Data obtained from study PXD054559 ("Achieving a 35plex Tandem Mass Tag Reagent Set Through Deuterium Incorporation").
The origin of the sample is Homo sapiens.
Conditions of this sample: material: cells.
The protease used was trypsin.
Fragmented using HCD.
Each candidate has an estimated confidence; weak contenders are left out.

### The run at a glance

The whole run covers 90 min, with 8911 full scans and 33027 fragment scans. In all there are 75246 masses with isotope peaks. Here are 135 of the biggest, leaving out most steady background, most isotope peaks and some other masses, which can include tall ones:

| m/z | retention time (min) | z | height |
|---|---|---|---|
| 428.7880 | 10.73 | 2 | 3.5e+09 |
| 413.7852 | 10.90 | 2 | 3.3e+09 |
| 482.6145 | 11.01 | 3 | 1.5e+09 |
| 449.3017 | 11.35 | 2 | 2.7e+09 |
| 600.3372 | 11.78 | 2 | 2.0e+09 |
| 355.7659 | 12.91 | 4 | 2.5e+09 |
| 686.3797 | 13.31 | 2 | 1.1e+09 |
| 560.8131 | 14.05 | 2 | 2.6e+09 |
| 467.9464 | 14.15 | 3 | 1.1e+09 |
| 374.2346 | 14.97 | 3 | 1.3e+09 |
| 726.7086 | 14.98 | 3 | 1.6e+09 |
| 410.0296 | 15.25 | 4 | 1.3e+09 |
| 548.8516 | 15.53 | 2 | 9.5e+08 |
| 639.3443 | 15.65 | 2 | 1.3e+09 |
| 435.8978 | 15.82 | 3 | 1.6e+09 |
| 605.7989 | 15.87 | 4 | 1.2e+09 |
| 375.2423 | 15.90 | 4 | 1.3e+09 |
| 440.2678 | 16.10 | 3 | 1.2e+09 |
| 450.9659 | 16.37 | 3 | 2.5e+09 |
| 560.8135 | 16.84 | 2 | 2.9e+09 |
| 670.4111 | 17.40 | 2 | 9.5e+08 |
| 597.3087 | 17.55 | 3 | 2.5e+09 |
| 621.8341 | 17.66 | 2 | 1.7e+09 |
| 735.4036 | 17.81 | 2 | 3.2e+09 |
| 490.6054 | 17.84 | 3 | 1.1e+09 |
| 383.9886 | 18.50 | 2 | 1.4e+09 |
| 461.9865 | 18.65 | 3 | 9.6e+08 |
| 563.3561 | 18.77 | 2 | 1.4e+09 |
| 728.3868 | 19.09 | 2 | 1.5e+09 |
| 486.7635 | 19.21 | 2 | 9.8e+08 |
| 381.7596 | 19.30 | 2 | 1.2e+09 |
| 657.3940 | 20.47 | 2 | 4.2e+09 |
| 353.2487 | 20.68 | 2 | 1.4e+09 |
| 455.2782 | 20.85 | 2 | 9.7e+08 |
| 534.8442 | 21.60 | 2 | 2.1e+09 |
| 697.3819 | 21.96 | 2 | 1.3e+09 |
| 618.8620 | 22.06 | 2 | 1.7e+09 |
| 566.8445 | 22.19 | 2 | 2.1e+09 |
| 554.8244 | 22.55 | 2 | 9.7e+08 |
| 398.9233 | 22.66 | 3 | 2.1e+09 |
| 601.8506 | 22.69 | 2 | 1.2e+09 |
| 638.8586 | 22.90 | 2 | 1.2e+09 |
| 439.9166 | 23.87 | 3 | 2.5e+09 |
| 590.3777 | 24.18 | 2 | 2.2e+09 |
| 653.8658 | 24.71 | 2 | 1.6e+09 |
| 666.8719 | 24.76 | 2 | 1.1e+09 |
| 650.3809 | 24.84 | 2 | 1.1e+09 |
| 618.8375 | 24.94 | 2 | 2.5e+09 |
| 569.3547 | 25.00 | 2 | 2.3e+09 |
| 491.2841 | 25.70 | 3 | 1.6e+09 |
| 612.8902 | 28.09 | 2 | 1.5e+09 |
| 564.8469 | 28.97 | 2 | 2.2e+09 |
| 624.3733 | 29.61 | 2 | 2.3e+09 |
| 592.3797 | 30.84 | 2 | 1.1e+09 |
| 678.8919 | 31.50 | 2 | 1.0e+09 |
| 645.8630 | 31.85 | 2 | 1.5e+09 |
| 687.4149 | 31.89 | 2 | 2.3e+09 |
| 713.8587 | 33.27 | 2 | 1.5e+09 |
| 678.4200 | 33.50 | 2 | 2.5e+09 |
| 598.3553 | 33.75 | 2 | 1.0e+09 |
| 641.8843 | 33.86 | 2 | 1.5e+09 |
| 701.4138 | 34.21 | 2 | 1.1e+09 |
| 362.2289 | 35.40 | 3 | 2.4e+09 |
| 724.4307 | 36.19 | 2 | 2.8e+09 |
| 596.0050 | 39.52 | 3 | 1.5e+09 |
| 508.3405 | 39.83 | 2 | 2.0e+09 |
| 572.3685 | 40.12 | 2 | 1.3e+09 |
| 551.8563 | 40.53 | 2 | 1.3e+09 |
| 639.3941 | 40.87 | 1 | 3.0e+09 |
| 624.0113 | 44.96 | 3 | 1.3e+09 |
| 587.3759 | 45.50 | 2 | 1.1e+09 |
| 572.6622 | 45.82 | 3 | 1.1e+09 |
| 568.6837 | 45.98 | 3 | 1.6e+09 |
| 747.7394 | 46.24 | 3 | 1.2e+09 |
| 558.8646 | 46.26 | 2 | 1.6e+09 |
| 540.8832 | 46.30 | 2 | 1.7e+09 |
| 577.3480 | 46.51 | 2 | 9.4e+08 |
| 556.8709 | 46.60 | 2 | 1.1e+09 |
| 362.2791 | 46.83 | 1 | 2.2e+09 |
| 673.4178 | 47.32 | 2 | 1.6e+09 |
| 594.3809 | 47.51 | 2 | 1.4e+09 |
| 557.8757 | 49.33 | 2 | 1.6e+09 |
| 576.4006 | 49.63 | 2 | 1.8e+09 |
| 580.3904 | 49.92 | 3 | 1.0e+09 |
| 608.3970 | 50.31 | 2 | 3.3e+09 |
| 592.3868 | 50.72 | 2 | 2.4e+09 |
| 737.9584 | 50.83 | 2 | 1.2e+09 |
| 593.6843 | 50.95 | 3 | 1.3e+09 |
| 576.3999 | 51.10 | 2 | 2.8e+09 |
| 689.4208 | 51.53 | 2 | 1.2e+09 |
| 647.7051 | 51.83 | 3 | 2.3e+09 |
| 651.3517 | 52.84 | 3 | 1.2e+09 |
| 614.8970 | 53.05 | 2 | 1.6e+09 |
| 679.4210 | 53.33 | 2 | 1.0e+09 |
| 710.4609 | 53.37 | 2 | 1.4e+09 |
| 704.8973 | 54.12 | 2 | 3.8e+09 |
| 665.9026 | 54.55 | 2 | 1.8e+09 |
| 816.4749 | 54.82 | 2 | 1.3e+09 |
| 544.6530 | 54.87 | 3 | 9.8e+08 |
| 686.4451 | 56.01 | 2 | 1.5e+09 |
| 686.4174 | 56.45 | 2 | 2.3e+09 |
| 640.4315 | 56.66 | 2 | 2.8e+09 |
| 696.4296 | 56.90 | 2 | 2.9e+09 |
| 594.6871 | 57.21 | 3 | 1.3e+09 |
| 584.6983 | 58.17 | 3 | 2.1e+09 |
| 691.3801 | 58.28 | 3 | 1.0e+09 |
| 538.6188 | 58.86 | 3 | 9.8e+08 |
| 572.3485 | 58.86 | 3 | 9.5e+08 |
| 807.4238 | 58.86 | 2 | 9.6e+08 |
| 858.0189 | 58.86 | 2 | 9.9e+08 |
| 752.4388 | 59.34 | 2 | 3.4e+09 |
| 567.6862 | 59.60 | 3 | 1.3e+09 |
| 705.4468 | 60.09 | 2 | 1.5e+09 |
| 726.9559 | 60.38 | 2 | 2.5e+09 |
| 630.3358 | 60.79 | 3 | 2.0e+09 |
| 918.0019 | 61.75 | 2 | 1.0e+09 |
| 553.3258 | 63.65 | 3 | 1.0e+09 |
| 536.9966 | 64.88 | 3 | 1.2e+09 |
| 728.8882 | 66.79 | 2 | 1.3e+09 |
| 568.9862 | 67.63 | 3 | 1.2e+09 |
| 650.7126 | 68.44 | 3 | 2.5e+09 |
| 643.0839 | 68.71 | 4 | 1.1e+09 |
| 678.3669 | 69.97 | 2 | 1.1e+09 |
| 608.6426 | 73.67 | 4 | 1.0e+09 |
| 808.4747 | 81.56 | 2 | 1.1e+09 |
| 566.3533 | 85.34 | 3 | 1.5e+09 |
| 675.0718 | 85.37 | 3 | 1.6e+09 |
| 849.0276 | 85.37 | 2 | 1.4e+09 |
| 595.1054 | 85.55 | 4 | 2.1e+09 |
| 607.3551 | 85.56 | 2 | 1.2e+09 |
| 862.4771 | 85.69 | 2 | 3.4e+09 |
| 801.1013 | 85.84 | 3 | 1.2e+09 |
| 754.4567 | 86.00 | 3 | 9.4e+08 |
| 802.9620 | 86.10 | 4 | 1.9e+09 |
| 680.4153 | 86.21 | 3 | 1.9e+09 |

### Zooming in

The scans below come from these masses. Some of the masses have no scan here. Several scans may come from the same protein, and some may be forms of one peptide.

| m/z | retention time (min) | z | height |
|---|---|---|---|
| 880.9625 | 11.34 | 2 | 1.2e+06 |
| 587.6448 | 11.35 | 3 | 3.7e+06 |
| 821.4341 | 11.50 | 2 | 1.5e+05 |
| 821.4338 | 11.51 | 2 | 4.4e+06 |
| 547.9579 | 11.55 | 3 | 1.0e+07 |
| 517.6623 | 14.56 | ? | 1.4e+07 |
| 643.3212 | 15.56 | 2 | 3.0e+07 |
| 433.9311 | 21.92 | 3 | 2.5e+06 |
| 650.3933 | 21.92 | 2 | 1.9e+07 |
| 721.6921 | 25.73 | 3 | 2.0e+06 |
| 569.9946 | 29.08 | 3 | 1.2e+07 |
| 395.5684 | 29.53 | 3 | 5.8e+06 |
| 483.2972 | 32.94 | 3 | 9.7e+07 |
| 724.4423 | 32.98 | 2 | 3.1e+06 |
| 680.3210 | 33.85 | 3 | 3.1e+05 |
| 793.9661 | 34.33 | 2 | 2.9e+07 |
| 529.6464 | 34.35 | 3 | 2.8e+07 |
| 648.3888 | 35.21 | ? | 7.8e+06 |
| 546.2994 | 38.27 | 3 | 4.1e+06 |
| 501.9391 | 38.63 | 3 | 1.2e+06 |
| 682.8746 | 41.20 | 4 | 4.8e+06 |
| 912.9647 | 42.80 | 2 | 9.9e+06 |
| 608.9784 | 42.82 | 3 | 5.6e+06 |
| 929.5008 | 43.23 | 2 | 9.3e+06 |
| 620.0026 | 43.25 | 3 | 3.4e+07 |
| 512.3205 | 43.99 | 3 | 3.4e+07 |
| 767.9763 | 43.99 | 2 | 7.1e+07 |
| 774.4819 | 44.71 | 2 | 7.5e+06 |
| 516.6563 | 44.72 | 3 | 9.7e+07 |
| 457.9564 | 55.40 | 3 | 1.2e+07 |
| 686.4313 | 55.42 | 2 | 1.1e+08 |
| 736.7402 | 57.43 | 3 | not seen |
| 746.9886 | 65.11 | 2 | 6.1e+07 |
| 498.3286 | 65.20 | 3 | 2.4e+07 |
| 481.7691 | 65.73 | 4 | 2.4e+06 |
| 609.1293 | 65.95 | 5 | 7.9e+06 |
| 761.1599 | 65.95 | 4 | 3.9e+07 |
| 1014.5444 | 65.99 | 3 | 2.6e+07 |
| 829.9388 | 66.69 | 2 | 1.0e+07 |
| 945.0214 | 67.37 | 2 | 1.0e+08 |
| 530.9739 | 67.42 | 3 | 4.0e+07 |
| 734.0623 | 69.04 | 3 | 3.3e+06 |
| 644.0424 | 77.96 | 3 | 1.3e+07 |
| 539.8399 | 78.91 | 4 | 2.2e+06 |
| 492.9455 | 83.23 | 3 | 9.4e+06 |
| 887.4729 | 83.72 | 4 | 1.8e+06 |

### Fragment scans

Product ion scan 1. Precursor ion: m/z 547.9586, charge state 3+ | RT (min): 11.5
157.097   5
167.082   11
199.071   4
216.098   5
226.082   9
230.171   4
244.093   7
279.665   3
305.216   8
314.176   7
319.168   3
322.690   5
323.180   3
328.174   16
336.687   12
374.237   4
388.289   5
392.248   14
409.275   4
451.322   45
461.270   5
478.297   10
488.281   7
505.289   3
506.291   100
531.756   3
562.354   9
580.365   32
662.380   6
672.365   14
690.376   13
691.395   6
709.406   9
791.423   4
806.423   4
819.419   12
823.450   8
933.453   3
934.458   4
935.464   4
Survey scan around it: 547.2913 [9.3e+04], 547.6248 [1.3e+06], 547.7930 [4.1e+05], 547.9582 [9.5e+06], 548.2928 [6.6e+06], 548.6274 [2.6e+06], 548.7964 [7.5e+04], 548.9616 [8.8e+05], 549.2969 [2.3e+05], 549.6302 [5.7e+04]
Putative peptide: (tmtpro)-SNPSENEEK(tmtpro) - very high, 99%
Protein: DnaJ homolog subfamily C member 3 (DNAJC3, Q13217)
Annotated peaks: 506.291 is b2, 451.322 is y1, 580.365 is y2, 392.248 is b1, 672.365 is b4-H2O, 690.376 is b4, 819.419 is b5, 478.297 is a2, 709.406 is y3, 226.082 is int EN-H2O, 562.354 is y2-H2O, 305.216 is tag ion, 823.450 is y4, 488.281 is b2-H2O, 244.093 is int EN, 691.395 is y3-H2O, 662.380 is a4, 216.098 is int EN-CO, 791.423 is a5, 806.423 is y4-NH3, 935.464 is y5-NH3

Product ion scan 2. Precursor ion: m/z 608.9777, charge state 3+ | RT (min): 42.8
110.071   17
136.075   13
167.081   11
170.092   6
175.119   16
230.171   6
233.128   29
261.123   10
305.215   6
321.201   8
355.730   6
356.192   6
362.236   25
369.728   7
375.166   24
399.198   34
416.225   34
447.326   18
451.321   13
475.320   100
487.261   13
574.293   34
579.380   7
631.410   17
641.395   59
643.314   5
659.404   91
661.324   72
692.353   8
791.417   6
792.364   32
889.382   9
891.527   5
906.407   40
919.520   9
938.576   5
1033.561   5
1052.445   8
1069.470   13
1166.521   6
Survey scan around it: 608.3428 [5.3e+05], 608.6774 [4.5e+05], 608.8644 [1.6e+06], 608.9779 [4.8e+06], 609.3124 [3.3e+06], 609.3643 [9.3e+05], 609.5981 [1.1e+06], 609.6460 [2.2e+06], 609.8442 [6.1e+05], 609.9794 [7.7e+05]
Putative peptide: (tmtpro)-GLPSPYNMSSAPGSR - very high, 99%
Protein: Desmoplakin (DSP, P15924)
Annotated peaks: 475.320 is b2, 659.404 is b4, 661.324 is y7, 641.395 is b4-H2O, 906.407 is y9, 574.293 is y6, 416.225 is y4, 399.198 is y4-NH3, 792.364 is y8, 233.128 is int PY-CO, 362.236 is b1, 375.166 is int PYN, 447.326 is a2, 631.410 is a4, 175.119 is y1, 1069.470 is y10, 487.261 is y5, 136.075 is Y immonium, 261.123 is int PY, 889.382 is y9-NH3, 919.520 is b6, 1052.445 is y10-NH3, 305.215 is tag ion, 1166.521 is y11, 891.527 is a6, 1033.561 is b7, 643.314 is y7-H2O

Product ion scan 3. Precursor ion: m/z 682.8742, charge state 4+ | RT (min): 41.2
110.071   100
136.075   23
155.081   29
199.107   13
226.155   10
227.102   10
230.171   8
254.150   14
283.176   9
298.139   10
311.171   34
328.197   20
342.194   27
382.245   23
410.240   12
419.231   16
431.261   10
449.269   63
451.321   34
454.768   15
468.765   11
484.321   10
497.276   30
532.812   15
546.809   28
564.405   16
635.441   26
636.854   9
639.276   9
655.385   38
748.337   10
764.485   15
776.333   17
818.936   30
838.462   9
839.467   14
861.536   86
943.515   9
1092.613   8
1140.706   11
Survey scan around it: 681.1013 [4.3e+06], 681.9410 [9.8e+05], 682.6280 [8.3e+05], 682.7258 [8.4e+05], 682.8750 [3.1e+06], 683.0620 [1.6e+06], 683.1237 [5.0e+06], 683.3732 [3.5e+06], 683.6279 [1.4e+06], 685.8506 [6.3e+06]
Putative peptide: (tmtpro)-GSPHPGVGVPTYYNHPEALK(tmtpro) - very high, 99%
Protein: Mitotic deacetylase-associated SANT domain protein (MIDEAS, Q6PJG2)
Annotated peaks: 110.071 is H immonium, 861.536 is y5, 449.269 is b2, 451.321 is y1, 311.171 is int PGVG, 497.276 is b8 2+, 818.936 is y11 2+, 155.081 is int PG, 546.809 is b9 2+, 342.194 is b4 2+, 635.441 is y3, 136.075 is Y immonium, 776.333 is int PTYYNH, 419.231 is b6 2+, 564.405 is y2, 764.485 is y4, 254.150 is int PGV, 199.107 is int PT, 410.240 is int PGVGV, 468.765 is b7 2+, 298.139 is int PEA, 431.261 is b2-H2O, 227.102 is int PE, 639.276 is int PTYYN, 636.854 is b11-H2O 2+, 1092.613 is b9

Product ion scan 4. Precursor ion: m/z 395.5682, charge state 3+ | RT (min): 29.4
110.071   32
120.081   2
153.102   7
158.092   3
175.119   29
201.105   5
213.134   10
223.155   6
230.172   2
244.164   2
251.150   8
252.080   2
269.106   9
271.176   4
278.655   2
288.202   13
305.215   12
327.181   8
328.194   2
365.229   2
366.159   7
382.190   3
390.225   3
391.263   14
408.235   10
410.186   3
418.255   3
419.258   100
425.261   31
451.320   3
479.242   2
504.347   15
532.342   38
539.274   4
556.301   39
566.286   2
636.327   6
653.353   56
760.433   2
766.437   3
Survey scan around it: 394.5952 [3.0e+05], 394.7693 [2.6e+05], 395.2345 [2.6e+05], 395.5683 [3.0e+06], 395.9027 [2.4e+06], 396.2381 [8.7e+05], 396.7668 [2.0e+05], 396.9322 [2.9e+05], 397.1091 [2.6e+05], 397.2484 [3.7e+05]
Putative peptide: (tmtpro)-NLPMHLR - very high, 99%
Protein: NFX1-type zinc finger-containing protein 1 (ZNFX1, Q9P2E3)
Annotated peaks: 419.258 is b1, 653.353 is y5, 556.301 is y4, 532.342 is b2, 110.071 is H immonium, 425.261 is y3, 175.119 is y1, 504.347 is a2, 391.263 is a1, 288.202 is y2, 305.215 is tag ion, 408.235 is y3-NH3, 213.134 is y3 2+, 269.106 is int MH, 251.150 is int HL, 327.181 is y5 2+, 366.159 is int PMH, 636.327 is y5-NH3, 223.155 is int HL-CO, 539.274 is y4-NH3, 271.176 is y2-NH3, 382.190 is int MHL, 158.092 is y1-NH3, 766.437 is y6, 479.242 is int LPMH, 760.433 is b4, 278.655 is y4 2+

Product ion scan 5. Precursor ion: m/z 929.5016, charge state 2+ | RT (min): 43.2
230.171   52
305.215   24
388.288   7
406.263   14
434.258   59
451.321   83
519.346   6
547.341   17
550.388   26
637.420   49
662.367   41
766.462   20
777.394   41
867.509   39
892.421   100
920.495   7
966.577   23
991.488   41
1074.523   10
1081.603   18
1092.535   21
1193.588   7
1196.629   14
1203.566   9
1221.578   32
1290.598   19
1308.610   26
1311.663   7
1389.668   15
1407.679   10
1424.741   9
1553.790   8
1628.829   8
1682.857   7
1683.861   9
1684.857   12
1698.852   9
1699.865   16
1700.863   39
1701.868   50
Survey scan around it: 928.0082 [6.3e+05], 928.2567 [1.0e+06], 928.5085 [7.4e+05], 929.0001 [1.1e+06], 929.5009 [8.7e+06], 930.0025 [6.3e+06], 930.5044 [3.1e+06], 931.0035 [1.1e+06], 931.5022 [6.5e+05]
Putative peptide: (tmtpro)-ELDDDVTESVK(tmtpro) - very high, 99%
Protein: Sodium-dependent neutral amino acid transporter B(0)AT2 (SLC6A15, Q9H2J7)
Annotated peaks: 892.421 is b5, 451.321 is y1, 434.258 is b1, 637.420 is y3, 777.394 is b4, 991.488 is b6, 662.367 is b3, 867.509 is y5, 1221.578 is b8, 550.388 is y2, 1308.610 is b9, 305.215 is tag ion, 966.577 is y6, 1092.535 is b7, 766.462 is y4, 1290.598 is b9-H2O, 1081.603 is y7, 547.341 is b2, 1389.668 is b10-H2O, 406.263 is a1, 1196.629 is y8, 1407.679 is b10, 1074.523 is b7-H2O, 1424.741 is y10, 1203.566 is b8-H2O, 1311.663 is y9, 920.495 is precursor-H2O 2+, 1193.588 is a8, 519.346 is a2

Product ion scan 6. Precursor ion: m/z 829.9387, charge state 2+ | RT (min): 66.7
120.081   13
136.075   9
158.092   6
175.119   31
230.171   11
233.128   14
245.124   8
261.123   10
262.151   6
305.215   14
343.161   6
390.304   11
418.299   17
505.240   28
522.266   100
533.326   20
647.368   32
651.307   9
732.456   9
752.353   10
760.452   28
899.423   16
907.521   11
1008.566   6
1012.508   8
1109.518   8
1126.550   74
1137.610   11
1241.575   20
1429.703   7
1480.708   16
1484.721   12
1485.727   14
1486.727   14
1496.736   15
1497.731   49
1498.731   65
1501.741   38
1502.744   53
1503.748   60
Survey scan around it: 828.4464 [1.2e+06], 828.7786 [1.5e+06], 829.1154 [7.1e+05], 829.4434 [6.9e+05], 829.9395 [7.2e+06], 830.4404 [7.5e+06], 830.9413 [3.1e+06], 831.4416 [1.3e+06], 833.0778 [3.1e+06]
Putative peptide: (tmtpro)-IDNIFTEPYSR - very high, 99%
Protein: Zinc finger MYM-type protein 4 (ZMYM4, Q5VZL5)
Annotated peaks: 522.266 is y4, 1126.550 is y9, 647.368 is b3, 175.119 is y1, 505.240 is y4-NH3, 760.452 is b4, 533.326 is b2, 1241.575 is y10, 418.299 is b1, 899.423 is y7, 305.215 is tag ion, 233.128 is int PY-CO, 120.081 is F immonium, 390.304 is a1, 1137.610 is b7, 907.521 is b5, 261.123 is int PY, 752.353 is y6, 732.456 is a4, 651.307 is y5, 136.075 is Y immonium, 1109.518 is y9-NH3, 245.124 is y2-NH3, 1012.508 is y8, 158.092 is y1-NH3, 343.161 is int DNI, 262.151 is y2, 1008.566 is b6

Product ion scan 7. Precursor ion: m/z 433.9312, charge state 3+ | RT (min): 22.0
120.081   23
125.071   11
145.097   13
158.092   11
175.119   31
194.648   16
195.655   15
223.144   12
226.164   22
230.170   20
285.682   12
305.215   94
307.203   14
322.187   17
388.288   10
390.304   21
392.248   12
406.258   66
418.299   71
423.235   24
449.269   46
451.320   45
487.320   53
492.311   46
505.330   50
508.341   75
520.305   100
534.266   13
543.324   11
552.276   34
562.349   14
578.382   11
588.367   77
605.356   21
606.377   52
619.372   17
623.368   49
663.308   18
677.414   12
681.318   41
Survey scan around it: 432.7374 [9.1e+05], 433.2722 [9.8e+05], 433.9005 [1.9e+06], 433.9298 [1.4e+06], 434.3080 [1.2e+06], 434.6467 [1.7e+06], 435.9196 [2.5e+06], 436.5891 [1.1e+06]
Putative peptide: (tmtpro)-LSTADGK(tmtpro) - very high, 99%
Protein: Ankyrin repeat domain-containing protein 17 (ANKRD17, O75179) (or a close relative)
Annotated peaks: 305.215 is tag ion, 588.367 is b3-H2O, 508.341 is y2, 418.299 is b1, 487.320 is b2-H2O, 606.377 is b3, 505.330 is b2, 623.368 is y3, 451.320 is y1, 226.164 is y1 2+, 390.304 is a1, 605.356 is y3-H2O, 677.414 is b4, 578.382 is a3

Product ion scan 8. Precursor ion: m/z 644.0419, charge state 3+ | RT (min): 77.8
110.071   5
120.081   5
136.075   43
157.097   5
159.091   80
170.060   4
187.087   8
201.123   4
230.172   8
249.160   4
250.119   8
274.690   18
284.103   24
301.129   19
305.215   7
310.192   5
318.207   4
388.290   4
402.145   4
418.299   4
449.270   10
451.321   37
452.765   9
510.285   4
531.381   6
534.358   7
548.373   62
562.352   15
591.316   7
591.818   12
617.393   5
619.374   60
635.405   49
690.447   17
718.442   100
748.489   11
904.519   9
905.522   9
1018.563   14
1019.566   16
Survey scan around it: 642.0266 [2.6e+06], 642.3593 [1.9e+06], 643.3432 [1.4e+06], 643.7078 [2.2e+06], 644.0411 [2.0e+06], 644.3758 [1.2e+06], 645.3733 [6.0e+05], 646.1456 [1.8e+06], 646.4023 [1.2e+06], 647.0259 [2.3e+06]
Putative peptide: (tmtpro)-GSIGVWNYISPK(tmtpro) with an M+1 precursor - very high, 99%
Protein: Sodium-dependent neutral amino acid transporter B(0)AT2 (SLC6A15, Q9H2J7)
Annotated peaks: 718.442 is b5, 159.091 is W immonium, 548.373 is y2, 619.374 is b4, 635.405 is y3, 136.075 is Y immonium, 451.321 is y1, 301.129 is int WN, 274.690 is y2 2+, 690.447 is a5, 1019.566 is b7 iso1, 562.352 is b3, 1018.563 is b7, 748.489 is y4, 449.270 is b2, 905.522 is b6 iso1, 904.519 is b6, 305.215 is tag ion, 534.358 is a3, 157.097 is int GV, 617.393 is y3-H2O, 201.123 is int SI, 318.207 is y3 2+

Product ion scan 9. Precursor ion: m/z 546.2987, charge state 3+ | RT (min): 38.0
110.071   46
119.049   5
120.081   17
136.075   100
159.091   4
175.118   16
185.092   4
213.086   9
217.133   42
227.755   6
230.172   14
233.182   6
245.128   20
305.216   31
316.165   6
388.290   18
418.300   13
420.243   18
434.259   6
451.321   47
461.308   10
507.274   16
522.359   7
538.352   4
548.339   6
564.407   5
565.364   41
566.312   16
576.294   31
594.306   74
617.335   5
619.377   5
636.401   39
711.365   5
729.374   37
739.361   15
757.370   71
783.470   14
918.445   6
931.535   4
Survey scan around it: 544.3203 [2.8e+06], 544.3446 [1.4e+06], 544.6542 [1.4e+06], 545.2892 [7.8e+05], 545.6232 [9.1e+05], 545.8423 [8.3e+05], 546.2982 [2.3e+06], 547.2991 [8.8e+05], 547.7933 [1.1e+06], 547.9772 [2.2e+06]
Putative peptide: (tmtpro)-DSSYPFANK(tmtpro) - very high, 99%
Protein: Zinc finger MYM-type protein 4 (ZMYM4, Q5VZL5)
Annotated peaks: 136.075 is Y immonium, 594.306 is b3, 757.370 is b4, 451.321 is y1, 217.133 is int PF-CO, 565.364 is y2, 636.401 is y3, 729.374 is a4, 576.294 is b3-H2O, 305.216 is tag ion, 245.128 is int PF, 420.243 is b1, 120.081 is F immonium, 566.312 is a3, 507.274 is b2, 739.361 is b4-H2O, 783.470 is y4, 548.339 is y2-NH3, 316.165 is int PFA, 619.377 is y3-NH3

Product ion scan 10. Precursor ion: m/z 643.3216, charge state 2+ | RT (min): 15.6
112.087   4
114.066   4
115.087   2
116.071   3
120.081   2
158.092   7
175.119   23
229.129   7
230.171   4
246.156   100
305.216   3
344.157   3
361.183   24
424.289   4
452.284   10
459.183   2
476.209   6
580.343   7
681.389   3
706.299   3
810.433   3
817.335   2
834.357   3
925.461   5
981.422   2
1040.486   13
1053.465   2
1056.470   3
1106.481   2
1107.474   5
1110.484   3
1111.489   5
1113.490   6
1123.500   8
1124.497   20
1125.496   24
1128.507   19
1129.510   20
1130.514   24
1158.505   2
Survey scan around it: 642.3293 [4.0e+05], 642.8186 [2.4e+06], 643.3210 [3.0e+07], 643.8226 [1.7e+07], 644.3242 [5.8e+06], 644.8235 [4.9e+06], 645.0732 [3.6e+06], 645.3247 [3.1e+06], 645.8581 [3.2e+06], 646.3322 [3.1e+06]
Putative peptide: (tmtpro)-FQTEDDAR - very high, 99%
Protein: Protein scribble homolog (SCRIB, Q14160)
Annotated peaks: 246.156 is y2, 361.183 is y3, 175.119 is y1, 1040.486 is b6, 452.284 is b1, 158.092 is y1-NH3, 229.129 is y2-NH3, 580.343 is b2, 476.209 is y4, 925.461 is b5, 424.289 is a1, 112.087 is R-NH3 immonium, 681.389 is b3, 706.299 is y6, 305.216 is tag ion, 834.357 is y7, 810.433 is b4, 344.157 is y3-NH3, 120.081 is F immonium, 459.183 is y4-NH3, 817.335 is y7-NH3

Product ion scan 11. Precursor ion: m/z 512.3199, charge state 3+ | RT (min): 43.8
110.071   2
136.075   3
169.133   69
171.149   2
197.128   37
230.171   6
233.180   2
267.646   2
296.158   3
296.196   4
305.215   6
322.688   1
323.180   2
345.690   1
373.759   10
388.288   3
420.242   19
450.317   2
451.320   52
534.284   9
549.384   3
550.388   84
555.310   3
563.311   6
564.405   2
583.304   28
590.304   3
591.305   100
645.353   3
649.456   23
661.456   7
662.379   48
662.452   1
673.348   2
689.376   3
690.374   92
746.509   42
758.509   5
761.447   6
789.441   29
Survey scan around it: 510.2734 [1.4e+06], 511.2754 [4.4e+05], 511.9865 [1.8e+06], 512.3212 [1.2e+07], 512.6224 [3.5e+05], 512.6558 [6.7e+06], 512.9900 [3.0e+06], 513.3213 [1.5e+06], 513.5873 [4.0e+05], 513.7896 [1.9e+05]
Putative peptide: (tmtpro)-DNGVVPVVK(tmtpro) - very high, 99%
Protein: Leucine--tRNA ligase, cytoplasmic (LARS1, Q9P2J5)
Annotated peaks: 591.305 is b3, 690.374 is b4, 550.388 is y2, 169.133 is int VP-CO, 451.320 is y1, 662.379 is a4, 746.509 is y4, 197.128 is int VP, 789.441 is b5, 649.456 is y3, 420.242 is b1, 373.759 is y4 2+, 534.284 is b2, 305.215 is tag ion, 761.447 is a5, 563.311 is a3, 296.196 is int VVP, 673.348 is b4-NH3

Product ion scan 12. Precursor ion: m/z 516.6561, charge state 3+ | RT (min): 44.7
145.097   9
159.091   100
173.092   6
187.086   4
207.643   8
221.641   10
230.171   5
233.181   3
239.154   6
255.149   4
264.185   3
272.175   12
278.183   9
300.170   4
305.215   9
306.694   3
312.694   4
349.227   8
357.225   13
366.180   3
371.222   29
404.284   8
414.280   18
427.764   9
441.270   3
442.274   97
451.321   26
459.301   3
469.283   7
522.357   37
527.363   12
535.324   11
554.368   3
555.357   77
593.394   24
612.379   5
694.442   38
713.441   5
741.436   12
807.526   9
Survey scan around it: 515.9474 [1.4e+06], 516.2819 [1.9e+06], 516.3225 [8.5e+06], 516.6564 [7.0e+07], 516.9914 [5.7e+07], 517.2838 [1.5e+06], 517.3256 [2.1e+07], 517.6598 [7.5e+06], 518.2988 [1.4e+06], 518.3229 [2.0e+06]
Putative peptide: (tmtpro)-HIWITAAK(tmtpro) - very high, 99%
Protein: Pre-mRNA-processing factor 6 (PRPF6, O94906)
Annotated peaks: 159.091 is W immonium, 442.274 is b1, 555.357 is b2, 694.442 is y4, 522.357 is y2, 371.222 is b3 2+, 451.321 is y1, 593.394 is y3, 414.280 is a1, 272.175 is int IW-CO, 741.436 is b3, 527.363 is a2, 221.641 is b1 2+, 145.097 is int TA-CO, 305.215 is tag ion, 427.764 is b4 2+, 278.183 is b2 2+, 807.526 is y5, 469.283 is b5-H2O 2+, 173.092 is int TA, 713.441 is a3, 300.170 is int IW

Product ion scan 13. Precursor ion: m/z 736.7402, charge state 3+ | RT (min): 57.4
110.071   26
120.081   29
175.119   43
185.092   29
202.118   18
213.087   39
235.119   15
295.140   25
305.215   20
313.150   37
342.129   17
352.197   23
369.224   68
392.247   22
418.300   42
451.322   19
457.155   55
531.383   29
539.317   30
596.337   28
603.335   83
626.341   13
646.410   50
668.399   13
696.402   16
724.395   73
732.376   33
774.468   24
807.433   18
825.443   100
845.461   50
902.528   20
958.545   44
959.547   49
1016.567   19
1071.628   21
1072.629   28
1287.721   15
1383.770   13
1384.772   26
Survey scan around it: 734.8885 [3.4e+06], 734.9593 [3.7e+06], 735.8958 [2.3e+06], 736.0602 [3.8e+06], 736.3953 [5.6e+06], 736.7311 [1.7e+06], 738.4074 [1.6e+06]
Putative peptide: (tmtpro)-SFGQTPSQLLIEPHPPR - very high, 99%
Protein: Lipopolysaccharide-responsive and beige-like anchor protein (LRBA, P50851)
Annotated peaks: 825.443 is b5, 603.335 is y5, 724.395 is b4, 369.224 is y3, 845.461 is y7, 959.547 is y8 iso1, 958.545 is y8, 175.119 is y1, 313.150 is int PSQ, 732.376 is y6, 539.317 is b2, 185.092 is int PS, 120.081 is F immonium, 1072.629 is y9 iso1, 596.337 is b3, 110.071 is H immonium, 295.140 is int PSQ-H2O, 352.197 is y3-NH3, 392.247 is b1, 1071.628 is y9, 305.215 is tag ion, 807.433 is b5-H2O, 696.402 is a4, 235.119 is int PH, 1383.770 is y12

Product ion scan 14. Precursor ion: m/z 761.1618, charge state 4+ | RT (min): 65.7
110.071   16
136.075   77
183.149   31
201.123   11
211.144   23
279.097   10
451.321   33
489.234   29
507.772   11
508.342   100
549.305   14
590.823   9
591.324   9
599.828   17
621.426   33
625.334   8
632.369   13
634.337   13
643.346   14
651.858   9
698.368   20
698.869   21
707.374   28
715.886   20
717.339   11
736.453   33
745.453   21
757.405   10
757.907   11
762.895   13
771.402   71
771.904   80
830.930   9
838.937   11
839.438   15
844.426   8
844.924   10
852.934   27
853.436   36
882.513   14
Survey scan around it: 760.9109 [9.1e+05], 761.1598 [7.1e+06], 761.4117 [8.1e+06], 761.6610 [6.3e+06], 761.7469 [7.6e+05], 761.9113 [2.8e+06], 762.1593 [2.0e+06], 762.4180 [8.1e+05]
Putative peptide: (tmtpro)-AQQIHSQTSQQYPLYDLDLGK(tmtpro) - very high, 99%
Protein: Desmoplakin (DSP, P15924)
Annotated peaks: 508.342 is y2, 771.904 is b11 2+ iso1, 136.075 is Y immonium, 771.402 is b11 2+, 853.436 is b12 2+ iso1, 736.453 is y4, 621.426 is y3, 451.321 is y1, 183.149 is int PL-CO, 489.234 is int PLYD, 707.374 is b10 2+, 852.934 is b12 2+, 211.144 is int PL, 698.869 is b10-H2O 2+ iso1, 745.453 is b4, 698.368 is b10-H2O 2+, 599.828 is b8 2+, 110.071 is H immonium, 882.513 is b5, 643.346 is b9 2+, 549.305 is b7 2+, 632.369 is b3, 634.337 is b9-H2O 2+, 762.895 is b11-NH3 2+, 279.097 is int YD, 844.924 is b12-NH3 2+ iso1, 591.324 is b8-H2O 2+ iso1, 590.823 is b8-H2O 2+, 844.426 is b12-NH3 2+

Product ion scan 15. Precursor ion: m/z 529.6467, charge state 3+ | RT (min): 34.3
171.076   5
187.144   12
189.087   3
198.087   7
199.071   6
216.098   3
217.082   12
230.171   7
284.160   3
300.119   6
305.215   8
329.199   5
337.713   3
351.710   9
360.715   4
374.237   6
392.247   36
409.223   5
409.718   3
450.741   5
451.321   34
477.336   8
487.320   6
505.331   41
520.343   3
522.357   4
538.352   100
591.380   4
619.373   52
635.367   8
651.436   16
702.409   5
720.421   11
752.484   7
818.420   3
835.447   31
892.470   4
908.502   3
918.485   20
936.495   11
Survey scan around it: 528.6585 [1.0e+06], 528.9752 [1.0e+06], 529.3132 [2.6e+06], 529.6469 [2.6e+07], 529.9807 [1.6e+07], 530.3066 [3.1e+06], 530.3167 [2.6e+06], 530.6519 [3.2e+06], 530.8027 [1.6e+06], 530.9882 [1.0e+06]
Putative peptide: (tmtpro)-SINTDTLSK(tmtpro) - very high, 99%
Protein: Protein NEDD1 (NEDD1, Q8NHV4)
Annotated peaks: 538.352 is y2, 619.373 is b3, 505.331 is b2, 392.247 is b1, 451.321 is y1, 835.447 is b5, 918.485 is b6-H2O, 651.436 is y3, 217.082 is int TD, 720.421 is b4, 936.495 is b6, 305.215 is tag ion, 477.336 is a2, 198.087 is int NT-H2O, 752.484 is y4, 487.320 is b2-H2O, 199.071 is int TD-H2O, 702.409 is b4-H2O, 591.380 is a3, 520.343 is y2-H2O, 216.098 is int NT, 189.087 is int TD-CO, 908.502 is a6, 818.420 is b5-NH3

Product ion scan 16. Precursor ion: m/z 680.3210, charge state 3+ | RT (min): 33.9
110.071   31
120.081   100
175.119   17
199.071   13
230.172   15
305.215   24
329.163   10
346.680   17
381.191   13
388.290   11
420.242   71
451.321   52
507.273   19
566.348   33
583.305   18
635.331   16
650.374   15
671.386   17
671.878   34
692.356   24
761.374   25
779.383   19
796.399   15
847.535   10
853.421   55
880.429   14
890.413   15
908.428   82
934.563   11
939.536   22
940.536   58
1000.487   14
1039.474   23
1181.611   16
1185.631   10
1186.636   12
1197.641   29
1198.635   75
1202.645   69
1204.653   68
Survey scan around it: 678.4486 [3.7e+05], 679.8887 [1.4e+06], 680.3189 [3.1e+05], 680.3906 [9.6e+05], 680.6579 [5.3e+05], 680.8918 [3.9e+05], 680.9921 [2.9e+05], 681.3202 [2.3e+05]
Putative peptide: (tmtpro)-N(deam)SQGSEMFGDDDK(tmtpro) - very high, 99%
Protein: Desmoplakin (DSP, P15924)
Annotated peaks: 120.081 is F immonium, 908.428 is b6, 420.242 is b1, 853.421 is y5, 451.321 is y1, 566.348 is y2, 761.374 is b5-H2O, 305.215 is tag ion, 692.356 is b4, 1039.474 is b7, 779.383 is b5, 507.273 is b2, 635.331 is b3, 890.413 is b6-H2O, 796.399 is y4, 1000.487 is y6, 880.429 is a6

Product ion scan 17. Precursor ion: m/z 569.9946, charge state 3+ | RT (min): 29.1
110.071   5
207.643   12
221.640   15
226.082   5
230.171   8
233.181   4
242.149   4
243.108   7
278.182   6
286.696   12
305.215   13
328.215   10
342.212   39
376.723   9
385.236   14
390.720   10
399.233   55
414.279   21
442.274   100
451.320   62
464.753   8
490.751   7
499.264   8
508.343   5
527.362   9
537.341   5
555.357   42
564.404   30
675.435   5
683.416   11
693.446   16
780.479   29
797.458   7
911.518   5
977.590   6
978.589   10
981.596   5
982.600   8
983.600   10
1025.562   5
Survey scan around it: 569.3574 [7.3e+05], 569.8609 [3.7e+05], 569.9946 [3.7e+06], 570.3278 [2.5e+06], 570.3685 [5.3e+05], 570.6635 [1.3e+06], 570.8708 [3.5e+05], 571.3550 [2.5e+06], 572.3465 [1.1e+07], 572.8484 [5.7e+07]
Putative peptide: (tmtpro)-HIQNMSEIK(tmtpro) - very high, 99%
Protein: DENN domain-containing protein 5B (DENND5B, Q6ZUT9)
Annotated peaks: 442.274 is b1, 451.320 is y1, 399.233 is b4 2+, 555.357 is b2, 342.212 is b3 2+, 564.404 is y2, 780.479 is y4, 414.279 is a1, 693.446 is y3, 221.640 is b1 2+, 305.215 is tag ion, 683.416 is b3, 390.720 is b4-NH3 2+, 527.362 is a2, 464.753 is b5 2+, 499.264 is b6-H2O 2+, 797.458 is b4, 243.108 is int QN, 278.182 is b2 2+, 110.071 is H immonium, 675.435 is y3-H2O, 1025.562 is y6, 911.518 is y5, 242.149 is int IQ

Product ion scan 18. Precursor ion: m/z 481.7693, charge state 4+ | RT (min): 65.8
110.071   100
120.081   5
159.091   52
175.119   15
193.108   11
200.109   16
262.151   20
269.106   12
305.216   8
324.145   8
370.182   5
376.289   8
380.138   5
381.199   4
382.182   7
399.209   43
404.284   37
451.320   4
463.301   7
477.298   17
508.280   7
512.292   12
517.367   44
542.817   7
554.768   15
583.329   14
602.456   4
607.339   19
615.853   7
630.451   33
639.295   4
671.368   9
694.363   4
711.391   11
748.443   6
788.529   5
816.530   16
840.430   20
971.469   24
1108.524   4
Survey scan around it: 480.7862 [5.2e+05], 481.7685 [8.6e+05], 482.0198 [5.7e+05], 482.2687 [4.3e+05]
Putative peptide: (tmtpro)-VLLWHMEQAIHSR - very high, 99%
Protein: DDB1- and CUL4-associated factor 5 (DCAF5, Q96JK2)
Annotated peaks: 110.071 is H immonium, 159.091 is W immonium, 517.367 is b2, 399.209 is y3, 404.284 is b1, 630.451 is b3, 971.469 is y8, 262.151 is y2, 840.430 is y7, 607.339 is b7 2+, 477.298 is b5 2+, 200.109 is y3 2+, 816.530 is b4, 175.119 is y1, 554.768 is y9 2+, 583.329 is y5, 269.106 is int HM, 512.292 is y4, 711.391 is y6, 671.368 is b8 2+, 305.216 is tag ion, 376.289 is a1, 324.145 is int WH, 542.817 is b6 2+, 382.182 is y3-NH3, 370.182 is y9 3+, 788.529 is a4, 1108.524 is y9, 602.456 is a3, 639.295 is y10-NH3 2+, 694.363 is y6-NH3, 381.199 is y3-H2O

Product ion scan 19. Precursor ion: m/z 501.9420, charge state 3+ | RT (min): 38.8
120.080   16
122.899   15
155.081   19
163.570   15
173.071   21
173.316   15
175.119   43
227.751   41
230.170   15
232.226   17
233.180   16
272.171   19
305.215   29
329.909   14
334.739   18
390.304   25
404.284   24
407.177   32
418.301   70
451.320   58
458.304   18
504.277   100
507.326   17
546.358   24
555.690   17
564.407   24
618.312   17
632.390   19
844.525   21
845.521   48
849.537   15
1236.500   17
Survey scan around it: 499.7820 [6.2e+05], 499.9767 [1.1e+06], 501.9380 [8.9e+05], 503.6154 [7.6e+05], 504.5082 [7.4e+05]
Putative peptide: no reliable match

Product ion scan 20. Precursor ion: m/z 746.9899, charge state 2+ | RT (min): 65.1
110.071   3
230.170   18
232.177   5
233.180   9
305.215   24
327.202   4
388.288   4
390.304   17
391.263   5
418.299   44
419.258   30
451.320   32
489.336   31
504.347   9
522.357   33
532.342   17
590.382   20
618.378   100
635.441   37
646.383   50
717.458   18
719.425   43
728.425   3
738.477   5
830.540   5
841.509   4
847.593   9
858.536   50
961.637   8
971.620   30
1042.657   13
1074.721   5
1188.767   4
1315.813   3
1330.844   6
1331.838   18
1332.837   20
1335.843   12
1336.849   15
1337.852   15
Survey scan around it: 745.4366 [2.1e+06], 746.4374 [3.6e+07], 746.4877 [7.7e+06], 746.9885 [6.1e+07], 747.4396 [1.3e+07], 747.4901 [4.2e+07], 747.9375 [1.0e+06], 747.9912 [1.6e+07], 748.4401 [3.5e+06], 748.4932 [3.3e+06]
Putative peptide: (tmtpro)-NLNVILAK(tmtpro) - very high, 99%
Protein: Alpha-2-macroglobulin receptor-associated protein (LRPAP1, P30533)
Annotated peaks: 646.383 is b3, 858.536 is b5, 635.441 is y3, 522.357 is y2, 451.320 is y1, 419.258 is b1, 971.620 is b6, 305.215 is tag ion, 532.342 is b2, 1042.657 is b7, 504.347 is a2, 847.593 is y5, 961.637 is y6, 738.477 is precursor-NH3 2+, 830.540 is a5, 391.263 is a1, 1074.721 is y7, 841.509 is b5-NH3, 327.202 is int LNV, 728.425 is b4-NH3

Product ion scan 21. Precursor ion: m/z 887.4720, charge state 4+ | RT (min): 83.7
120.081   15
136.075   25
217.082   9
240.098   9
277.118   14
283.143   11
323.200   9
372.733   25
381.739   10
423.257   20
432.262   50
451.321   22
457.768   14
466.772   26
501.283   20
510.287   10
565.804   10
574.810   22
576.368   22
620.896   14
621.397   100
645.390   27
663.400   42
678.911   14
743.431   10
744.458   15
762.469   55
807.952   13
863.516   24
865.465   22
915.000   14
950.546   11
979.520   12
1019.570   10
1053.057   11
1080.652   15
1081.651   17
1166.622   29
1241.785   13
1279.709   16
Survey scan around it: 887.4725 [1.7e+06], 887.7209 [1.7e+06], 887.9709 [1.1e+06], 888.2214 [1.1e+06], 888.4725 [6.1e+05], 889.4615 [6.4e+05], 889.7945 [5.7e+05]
Putative peptide: (tmtpro)-GTLSVTSSELYFEVDEEDPNFK(tmtpro)K(tmtpro) - very high, 99%
Protein: Lipopolysaccharide-responsive and beige-like anchor protein (LRBA, P50851)
Annotated peaks: 621.397 is y5 2+, 762.469 is b5, 663.400 is b4, 1166.622 is b9, 645.390 is b4-H2O, 136.075 is Y immonium, 863.516 is b6, 451.321 is y1, 576.368 is b3, 865.465 is y9 2+, 1279.709 is b10, 120.081 is F immonium, 744.458 is b5-H2O, 277.118 is int FE, 678.911 is y6 2+, 915.000 is y10 2+, 1241.785 is y5, 807.952 is y8 2+, 979.520 is y11 2+, 1053.057 is y12 2+, 950.546 is b7, 1019.570 is b8-H2O, 743.431 is y7 2+, 217.082 is int SE

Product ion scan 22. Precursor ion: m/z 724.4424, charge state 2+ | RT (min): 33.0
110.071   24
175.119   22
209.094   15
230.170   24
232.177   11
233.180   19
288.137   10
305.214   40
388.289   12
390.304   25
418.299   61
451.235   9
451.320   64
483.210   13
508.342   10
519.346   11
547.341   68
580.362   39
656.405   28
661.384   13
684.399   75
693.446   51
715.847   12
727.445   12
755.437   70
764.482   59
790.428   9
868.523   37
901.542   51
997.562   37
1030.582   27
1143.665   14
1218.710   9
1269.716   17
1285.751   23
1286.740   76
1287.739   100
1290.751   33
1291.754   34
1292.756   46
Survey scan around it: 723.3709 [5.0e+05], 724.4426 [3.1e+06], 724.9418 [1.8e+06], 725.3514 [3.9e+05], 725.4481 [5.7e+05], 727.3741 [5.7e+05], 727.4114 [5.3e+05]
Putative peptide: (tmtpro)-LEHALEK(tmtpro) - very high, 99%
Protein: Lipopolysaccharide-responsive and beige-like anchor protein (LRBA, P50851) (or a close relative)
Annotated peaks: 684.399 is b3, 755.437 is b4, 547.341 is b2, 451.320 is y1, 418.299 is b1, 764.482 is y4, 693.446 is y3, 901.542 is y5, 305.214 is tag ion, 580.362 is y2, 868.523 is b5, 997.562 is b6, 656.405 is a3, 1030.582 is y6, 390.304 is a1, 110.071 is H immonium, 727.445 is a4, 519.346 is a2

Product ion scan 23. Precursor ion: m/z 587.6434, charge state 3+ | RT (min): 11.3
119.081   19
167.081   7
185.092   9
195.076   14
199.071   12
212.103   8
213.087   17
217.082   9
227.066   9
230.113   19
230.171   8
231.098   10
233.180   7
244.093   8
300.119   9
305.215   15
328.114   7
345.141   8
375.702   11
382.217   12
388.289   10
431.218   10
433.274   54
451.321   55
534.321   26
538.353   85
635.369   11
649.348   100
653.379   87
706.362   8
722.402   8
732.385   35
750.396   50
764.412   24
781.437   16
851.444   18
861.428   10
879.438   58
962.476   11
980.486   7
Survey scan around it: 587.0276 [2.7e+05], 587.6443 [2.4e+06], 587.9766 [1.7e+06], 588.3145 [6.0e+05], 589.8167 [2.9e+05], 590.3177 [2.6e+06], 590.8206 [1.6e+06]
Putative peptide: (tmtpro)-QTDTETQDSK(tmtpro) - very high, 99%
Protein: Lipopolysaccharide-responsive and beige-like anchor protein (LRBA, P50851)
Annotated peaks: 649.348 is b3, 653.379 is y3, 538.353 is y2, 879.438 is b5, 451.321 is y1, 433.274 is b1, 750.396 is b4, 732.385 is b4-H2O, 534.321 is b2, 764.412 is y4-NH3, 230.113 is int TQ, 851.444 is a5, 213.087 is int TE-H2O, 781.437 is y4, 305.215 is tag ion, 199.071 is int TD-H2O, 382.217 is y4-H2O 2+, 635.369 is y3-H2O, 962.476 is b6-H2O, 231.098 is int TE, 861.428 is b5-H2O, 217.082 is int TD, 722.402 is a4, 244.093 is int QD, 345.141 is int TQD, 212.103 is int TQ-H2O, 980.486 is b6

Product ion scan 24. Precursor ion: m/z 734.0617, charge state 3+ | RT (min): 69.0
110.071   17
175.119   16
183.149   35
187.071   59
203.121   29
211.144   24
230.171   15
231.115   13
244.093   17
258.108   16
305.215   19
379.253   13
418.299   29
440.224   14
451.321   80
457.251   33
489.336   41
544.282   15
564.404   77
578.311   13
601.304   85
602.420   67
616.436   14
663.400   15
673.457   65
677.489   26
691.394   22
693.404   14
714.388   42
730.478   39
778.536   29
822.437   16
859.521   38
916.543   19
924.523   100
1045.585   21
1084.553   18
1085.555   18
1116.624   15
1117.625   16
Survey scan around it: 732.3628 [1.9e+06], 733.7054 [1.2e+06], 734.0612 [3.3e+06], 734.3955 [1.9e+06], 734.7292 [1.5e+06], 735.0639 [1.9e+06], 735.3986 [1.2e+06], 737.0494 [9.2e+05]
Putative peptide: (tmtpro)-LALAGEGEAC(cam)PLLGSPGAGR - very high, 99%
Protein: Interleukin-17 receptor A (IL17RA, Q96F46)
Annotated peaks: 924.523 is y10, 601.304 is y7, 602.420 is b3, 673.457 is b4, 187.071 is int GE, 714.388 is y8, 489.336 is b2, 730.478 is b5, 859.521 is b6, 183.149 is int PL-CO, 457.251 is y5, 418.299 is b1, 211.144 is int PL, 1045.585 is b8, 916.543 is b7, 305.215 is tag ion, 1085.555 is y11 iso1, 1084.553 is y11, 244.093 is int GEG, 258.108 is int AGE, 175.119 is y1, 1117.625 is b9 iso1, 544.282 is y6, 1116.624 is b9, 440.224 is y5-NH3

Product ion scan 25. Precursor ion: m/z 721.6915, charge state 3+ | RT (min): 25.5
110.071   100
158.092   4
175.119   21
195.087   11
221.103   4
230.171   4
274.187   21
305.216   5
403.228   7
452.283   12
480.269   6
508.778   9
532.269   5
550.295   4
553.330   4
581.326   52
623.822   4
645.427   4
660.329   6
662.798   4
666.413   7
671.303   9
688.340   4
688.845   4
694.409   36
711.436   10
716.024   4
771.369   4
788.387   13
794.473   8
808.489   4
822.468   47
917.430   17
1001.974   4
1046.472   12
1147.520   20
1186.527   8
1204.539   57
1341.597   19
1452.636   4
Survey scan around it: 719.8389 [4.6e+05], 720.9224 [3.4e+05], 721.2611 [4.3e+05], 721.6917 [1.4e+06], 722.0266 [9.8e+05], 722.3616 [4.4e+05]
Putative peptide: (tmtpro)-FELQHGTEEQQEEVR - very high, 99%
Protein: Pre-mRNA-processing factor 6 (PRPF6, O94906)
Annotated peaks: 110.071 is H immonium, 1204.539 is y10, 581.326 is b2, 822.468 is b4, 694.409 is b3, 274.187 is y2, 175.119 is y1, 1147.520 is y9, 1341.597 is y11, 917.430 is y7, 788.387 is y6, 1046.472 is y8, 452.283 is b1, 195.087 is int HG, 508.778 is b6 2+, 671.303 is y11 2+, 1186.527 is y10-H2O, 794.473 is a4, 403.228 is y3, 666.413 is a3, 480.269 is b5 2+, 660.329 is y5, 532.269 is y4, 305.216 is tag ion, 623.822 is b8 2+, 771.369 is y6-NH3, 688.845 is b9 2+ iso1, 1452.636 is y12-NH3, 553.330 is a2, 688.340 is b9 2+, 550.295 is b7-H2O 2+, 158.092 is y1-NH3

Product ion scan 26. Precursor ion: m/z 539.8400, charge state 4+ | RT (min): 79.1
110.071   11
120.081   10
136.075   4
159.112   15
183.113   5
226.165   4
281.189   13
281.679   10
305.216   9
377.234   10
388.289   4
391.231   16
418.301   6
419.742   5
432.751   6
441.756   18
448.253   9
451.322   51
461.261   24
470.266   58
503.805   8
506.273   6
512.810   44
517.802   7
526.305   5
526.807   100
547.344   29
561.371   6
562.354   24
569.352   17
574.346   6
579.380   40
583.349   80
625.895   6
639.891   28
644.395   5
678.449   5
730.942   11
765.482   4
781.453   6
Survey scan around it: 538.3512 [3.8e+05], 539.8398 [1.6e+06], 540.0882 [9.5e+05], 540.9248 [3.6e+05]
Putative peptide: (tmtpro)-IEPHTGLLLLSVQK(tmtpro) - very high, 99%
Protein: Desmoplakin (DSP, P15924)
Annotated peaks: 526.807 is b7 2+, 583.349 is b8 2+, 470.266 is b6 2+, 451.322 is y1, 579.380 is y2, 547.344 is b2, 639.891 is b9 2+, 461.261 is b6-H2O 2+, 562.354 is y2-NH3, 441.756 is b5 2+, 391.231 is b4 2+, 110.071 is H immonium, 730.942 is b11-H2O 2+, 281.679 is y2-NH3 2+, 305.216 is tag ion, 517.802 is b7-H2O 2+, 574.346 is b8-H2O 2+, 781.453 is b4, 418.301 is b1, 561.371 is y2-H2O, 432.751 is b5-H2O 2+, 506.273 is int PHTGL, 678.449 is y3, 644.395 is b3, 226.165 is y1 2+, 765.482 is y4

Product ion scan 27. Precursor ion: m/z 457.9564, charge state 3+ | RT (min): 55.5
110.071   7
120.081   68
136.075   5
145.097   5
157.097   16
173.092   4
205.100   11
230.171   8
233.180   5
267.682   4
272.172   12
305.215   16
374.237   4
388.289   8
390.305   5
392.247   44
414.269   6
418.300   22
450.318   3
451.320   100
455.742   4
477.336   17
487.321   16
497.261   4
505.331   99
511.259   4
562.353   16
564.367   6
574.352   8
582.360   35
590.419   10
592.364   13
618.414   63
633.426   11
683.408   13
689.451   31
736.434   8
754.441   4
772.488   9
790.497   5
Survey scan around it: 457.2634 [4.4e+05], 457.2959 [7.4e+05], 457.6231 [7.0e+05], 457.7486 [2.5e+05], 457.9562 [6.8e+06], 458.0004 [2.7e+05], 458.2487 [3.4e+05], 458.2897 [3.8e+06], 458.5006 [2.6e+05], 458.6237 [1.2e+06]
Putative peptide: (tmtpro)-SLLATMK(tmtpro) - very high, 99%
Protein: Desmoplakin (DSP, P15924)
Annotated peaks: 451.320 is y1, 505.331 is b2, 618.414 is b3, 392.247 is b1, 582.360 is y2, 689.451 is b4, 477.336 is a2, 305.215 is tag ion, 487.321 is b2-H2O, 683.408 is y3, 590.419 is a3, 772.488 is b5-H2O, 736.434 is y4-H2O, 790.497 is b5, 145.097 is int AT-CO, 754.441 is y4, 173.092 is int AT

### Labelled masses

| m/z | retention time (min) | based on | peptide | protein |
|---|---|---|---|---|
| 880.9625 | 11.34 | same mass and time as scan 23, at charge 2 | (tmtpro)-QTDTETQDSK(tmtpro) | LRBA |
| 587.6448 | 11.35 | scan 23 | (tmtpro)-QTDTETQDSK(tmtpro) | LRBA |
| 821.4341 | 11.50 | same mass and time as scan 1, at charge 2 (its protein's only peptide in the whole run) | (tmtpro)-SNPSENEEK(tmtpro) | DNAJC3 (rests on one peptide) |
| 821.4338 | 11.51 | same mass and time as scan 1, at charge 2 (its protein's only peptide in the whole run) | (tmtpro)-SNPSENEEK(tmtpro) | DNAJC3 (rests on one peptide) |
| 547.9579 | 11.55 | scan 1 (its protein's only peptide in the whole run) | (tmtpro)-SNPSENEEK(tmtpro) | DNAJC3 (rests on one peptide) |
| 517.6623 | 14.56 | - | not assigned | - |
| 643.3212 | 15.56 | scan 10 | (tmtpro)-FQTEDDAR | SCRIB |
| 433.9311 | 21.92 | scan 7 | (tmtpro)-LSTADGK(tmtpro) | ANKRD17 (or a close relative) |
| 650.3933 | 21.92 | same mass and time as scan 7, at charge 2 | (tmtpro)-LSTADGK(tmtpro) | ANKRD17 (or a close relative) |
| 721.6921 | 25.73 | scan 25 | (tmtpro)-FELQHGTEEQQEEVR | PRPF6 |
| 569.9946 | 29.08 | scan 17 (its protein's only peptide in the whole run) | (tmtpro)-HIQNMSEIK(tmtpro) | DENND5B (rests on one peptide) |
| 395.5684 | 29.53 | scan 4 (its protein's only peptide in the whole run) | (tmtpro)-NLPMHLR | ZNFX1 (rests on one peptide) |
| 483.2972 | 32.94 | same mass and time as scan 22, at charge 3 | (tmtpro)-LEHALEK(tmtpro) | LRBA (or a close relative) |
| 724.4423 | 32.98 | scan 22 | (tmtpro)-LEHALEK(tmtpro) | LRBA (or a close relative) |
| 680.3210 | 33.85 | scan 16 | (tmtpro)-N(deam)SQGSEMFGDDDK(tmtpro) | DSP |
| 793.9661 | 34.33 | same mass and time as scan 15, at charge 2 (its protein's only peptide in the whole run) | (tmtpro)-SINTDTLSK(tmtpro) | NEDD1 (rests on one peptide) |
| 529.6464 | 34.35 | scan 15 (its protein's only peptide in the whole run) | (tmtpro)-SINTDTLSK(tmtpro) | NEDD1 (rests on one peptide) |
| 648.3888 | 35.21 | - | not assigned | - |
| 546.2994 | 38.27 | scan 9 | (tmtpro)-DSSYPFANK(tmtpro) | ZMYM4 |
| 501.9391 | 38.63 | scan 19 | not assigned | - |
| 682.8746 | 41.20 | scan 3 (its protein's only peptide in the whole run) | (tmtpro)-GSPHPGVGVPTYYNHPEALK(tmtpro) | MIDEAS (rests on one peptide) |
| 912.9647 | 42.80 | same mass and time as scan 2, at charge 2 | (tmtpro)-GLPSPYNMSSAPGSR | DSP |
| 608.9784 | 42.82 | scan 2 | (tmtpro)-GLPSPYNMSSAPGSR | DSP |
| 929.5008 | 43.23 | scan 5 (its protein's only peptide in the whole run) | (tmtpro)-ELDDDVTESVK(tmtpro) | SLC6A15 (rests on one peptide) |
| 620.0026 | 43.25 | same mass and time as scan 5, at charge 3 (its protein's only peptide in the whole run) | (tmtpro)-ELDDDVTESVK(tmtpro) | SLC6A15 (rests on one peptide) |
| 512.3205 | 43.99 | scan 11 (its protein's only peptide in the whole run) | (tmtpro)-DNGVVPVVK(tmtpro) | LARS1 (rests on one peptide) |
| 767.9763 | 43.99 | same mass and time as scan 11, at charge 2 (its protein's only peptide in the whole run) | (tmtpro)-DNGVVPVVK(tmtpro) | LARS1 (rests on one peptide) |
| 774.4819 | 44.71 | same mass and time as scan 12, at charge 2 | (tmtpro)-HIWITAAK(tmtpro) | PRPF6 |
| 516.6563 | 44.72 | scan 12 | (tmtpro)-HIWITAAK(tmtpro) | PRPF6 |
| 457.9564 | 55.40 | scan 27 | (tmtpro)-SLLATMK(tmtpro) | DSP |
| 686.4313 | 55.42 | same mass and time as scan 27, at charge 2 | (tmtpro)-SLLATMK(tmtpro) | DSP |
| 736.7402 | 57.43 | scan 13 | (tmtpro)-SFGQTPSQLLIEPHPPR | LRBA |
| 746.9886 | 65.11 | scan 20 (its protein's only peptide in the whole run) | (tmtpro)-NLNVILAK(tmtpro) | LRPAP1 (rests on one peptide) |
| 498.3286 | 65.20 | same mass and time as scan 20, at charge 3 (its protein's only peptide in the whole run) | (tmtpro)-NLNVILAK(tmtpro) | LRPAP1 (rests on one peptide) |
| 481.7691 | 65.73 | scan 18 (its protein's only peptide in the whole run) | (tmtpro)-VLLWHMEQAIHSR | DCAF5 (rests on one peptide) |
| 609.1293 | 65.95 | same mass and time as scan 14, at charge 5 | (tmtpro)-AQQIHSQTSQQYPLYDLDLGK(tmtpro) | DSP |
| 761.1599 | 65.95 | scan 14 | (tmtpro)-AQQIHSQTSQQYPLYDLDLGK(tmtpro) | DSP |
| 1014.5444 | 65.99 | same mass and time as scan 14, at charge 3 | (tmtpro)-AQQIHSQTSQQYPLYDLDLGK(tmtpro) | DSP |
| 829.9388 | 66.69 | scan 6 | (tmtpro)-IDNIFTEPYSR | ZMYM4 |
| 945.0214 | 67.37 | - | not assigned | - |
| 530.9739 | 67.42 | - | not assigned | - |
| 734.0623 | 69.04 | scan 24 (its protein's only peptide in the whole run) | (tmtpro)-LALAGEGEAC(cam)PLLGSPGAGR | IL17RA (rests on one peptide) |
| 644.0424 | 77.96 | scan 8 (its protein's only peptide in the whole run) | (tmtpro)-GSIGVWNYISPK(tmtpro) with an M+1 precursor | SLC6A15 (rests on one peptide) |
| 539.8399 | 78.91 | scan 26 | (tmtpro)-IEPHTGLLLLSVQK(tmtpro) | DSP |
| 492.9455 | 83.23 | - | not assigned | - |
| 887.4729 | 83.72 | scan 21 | (tmtpro)-GTLSVTSSELYFEVDEEDPNFK(tmtpro)K(tmtpro) | LRBA |

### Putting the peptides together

- Scans 2, 14, 16, 26 and 27: 5 peptides of Desmoplakin (DSP, P15924). These scans cover residues 593-605, 823-829, 835-855, 2192-2205 and 2812-2826 of its 2871 residues.
- Scans 5 and 8: 2 peptides of Sodium-dependent neutral amino acid transporter B(0)AT2 (SLC6A15, Q9H2J7). These scans cover residues 11-21 and 128-139 of its 730 residues.
- Scans 6 and 9: 2 peptides of Zinc finger MYM-type protein 4 (ZMYM4, Q5VZL5). These scans cover residues 224-232 and 1324-1334 of its 1548 residues.
- Scans 12 and 25: 2 peptides of Pre-mRNA-processing factor 6 (PRPF6, O94906). These scans cover residues 465-472 and 884-898 of its 941 residues.
- Scans 13, 21, 22 and 23: 4 peptides of Lipopolysaccharide-responsive and beige-like anchor protein (LRBA, P50851). These scans cover residues 1166-1175, 1800-1806, 2095-2117 and 2473-2489 of its 2863 residues. 1 of the peptides could also come from a close relative.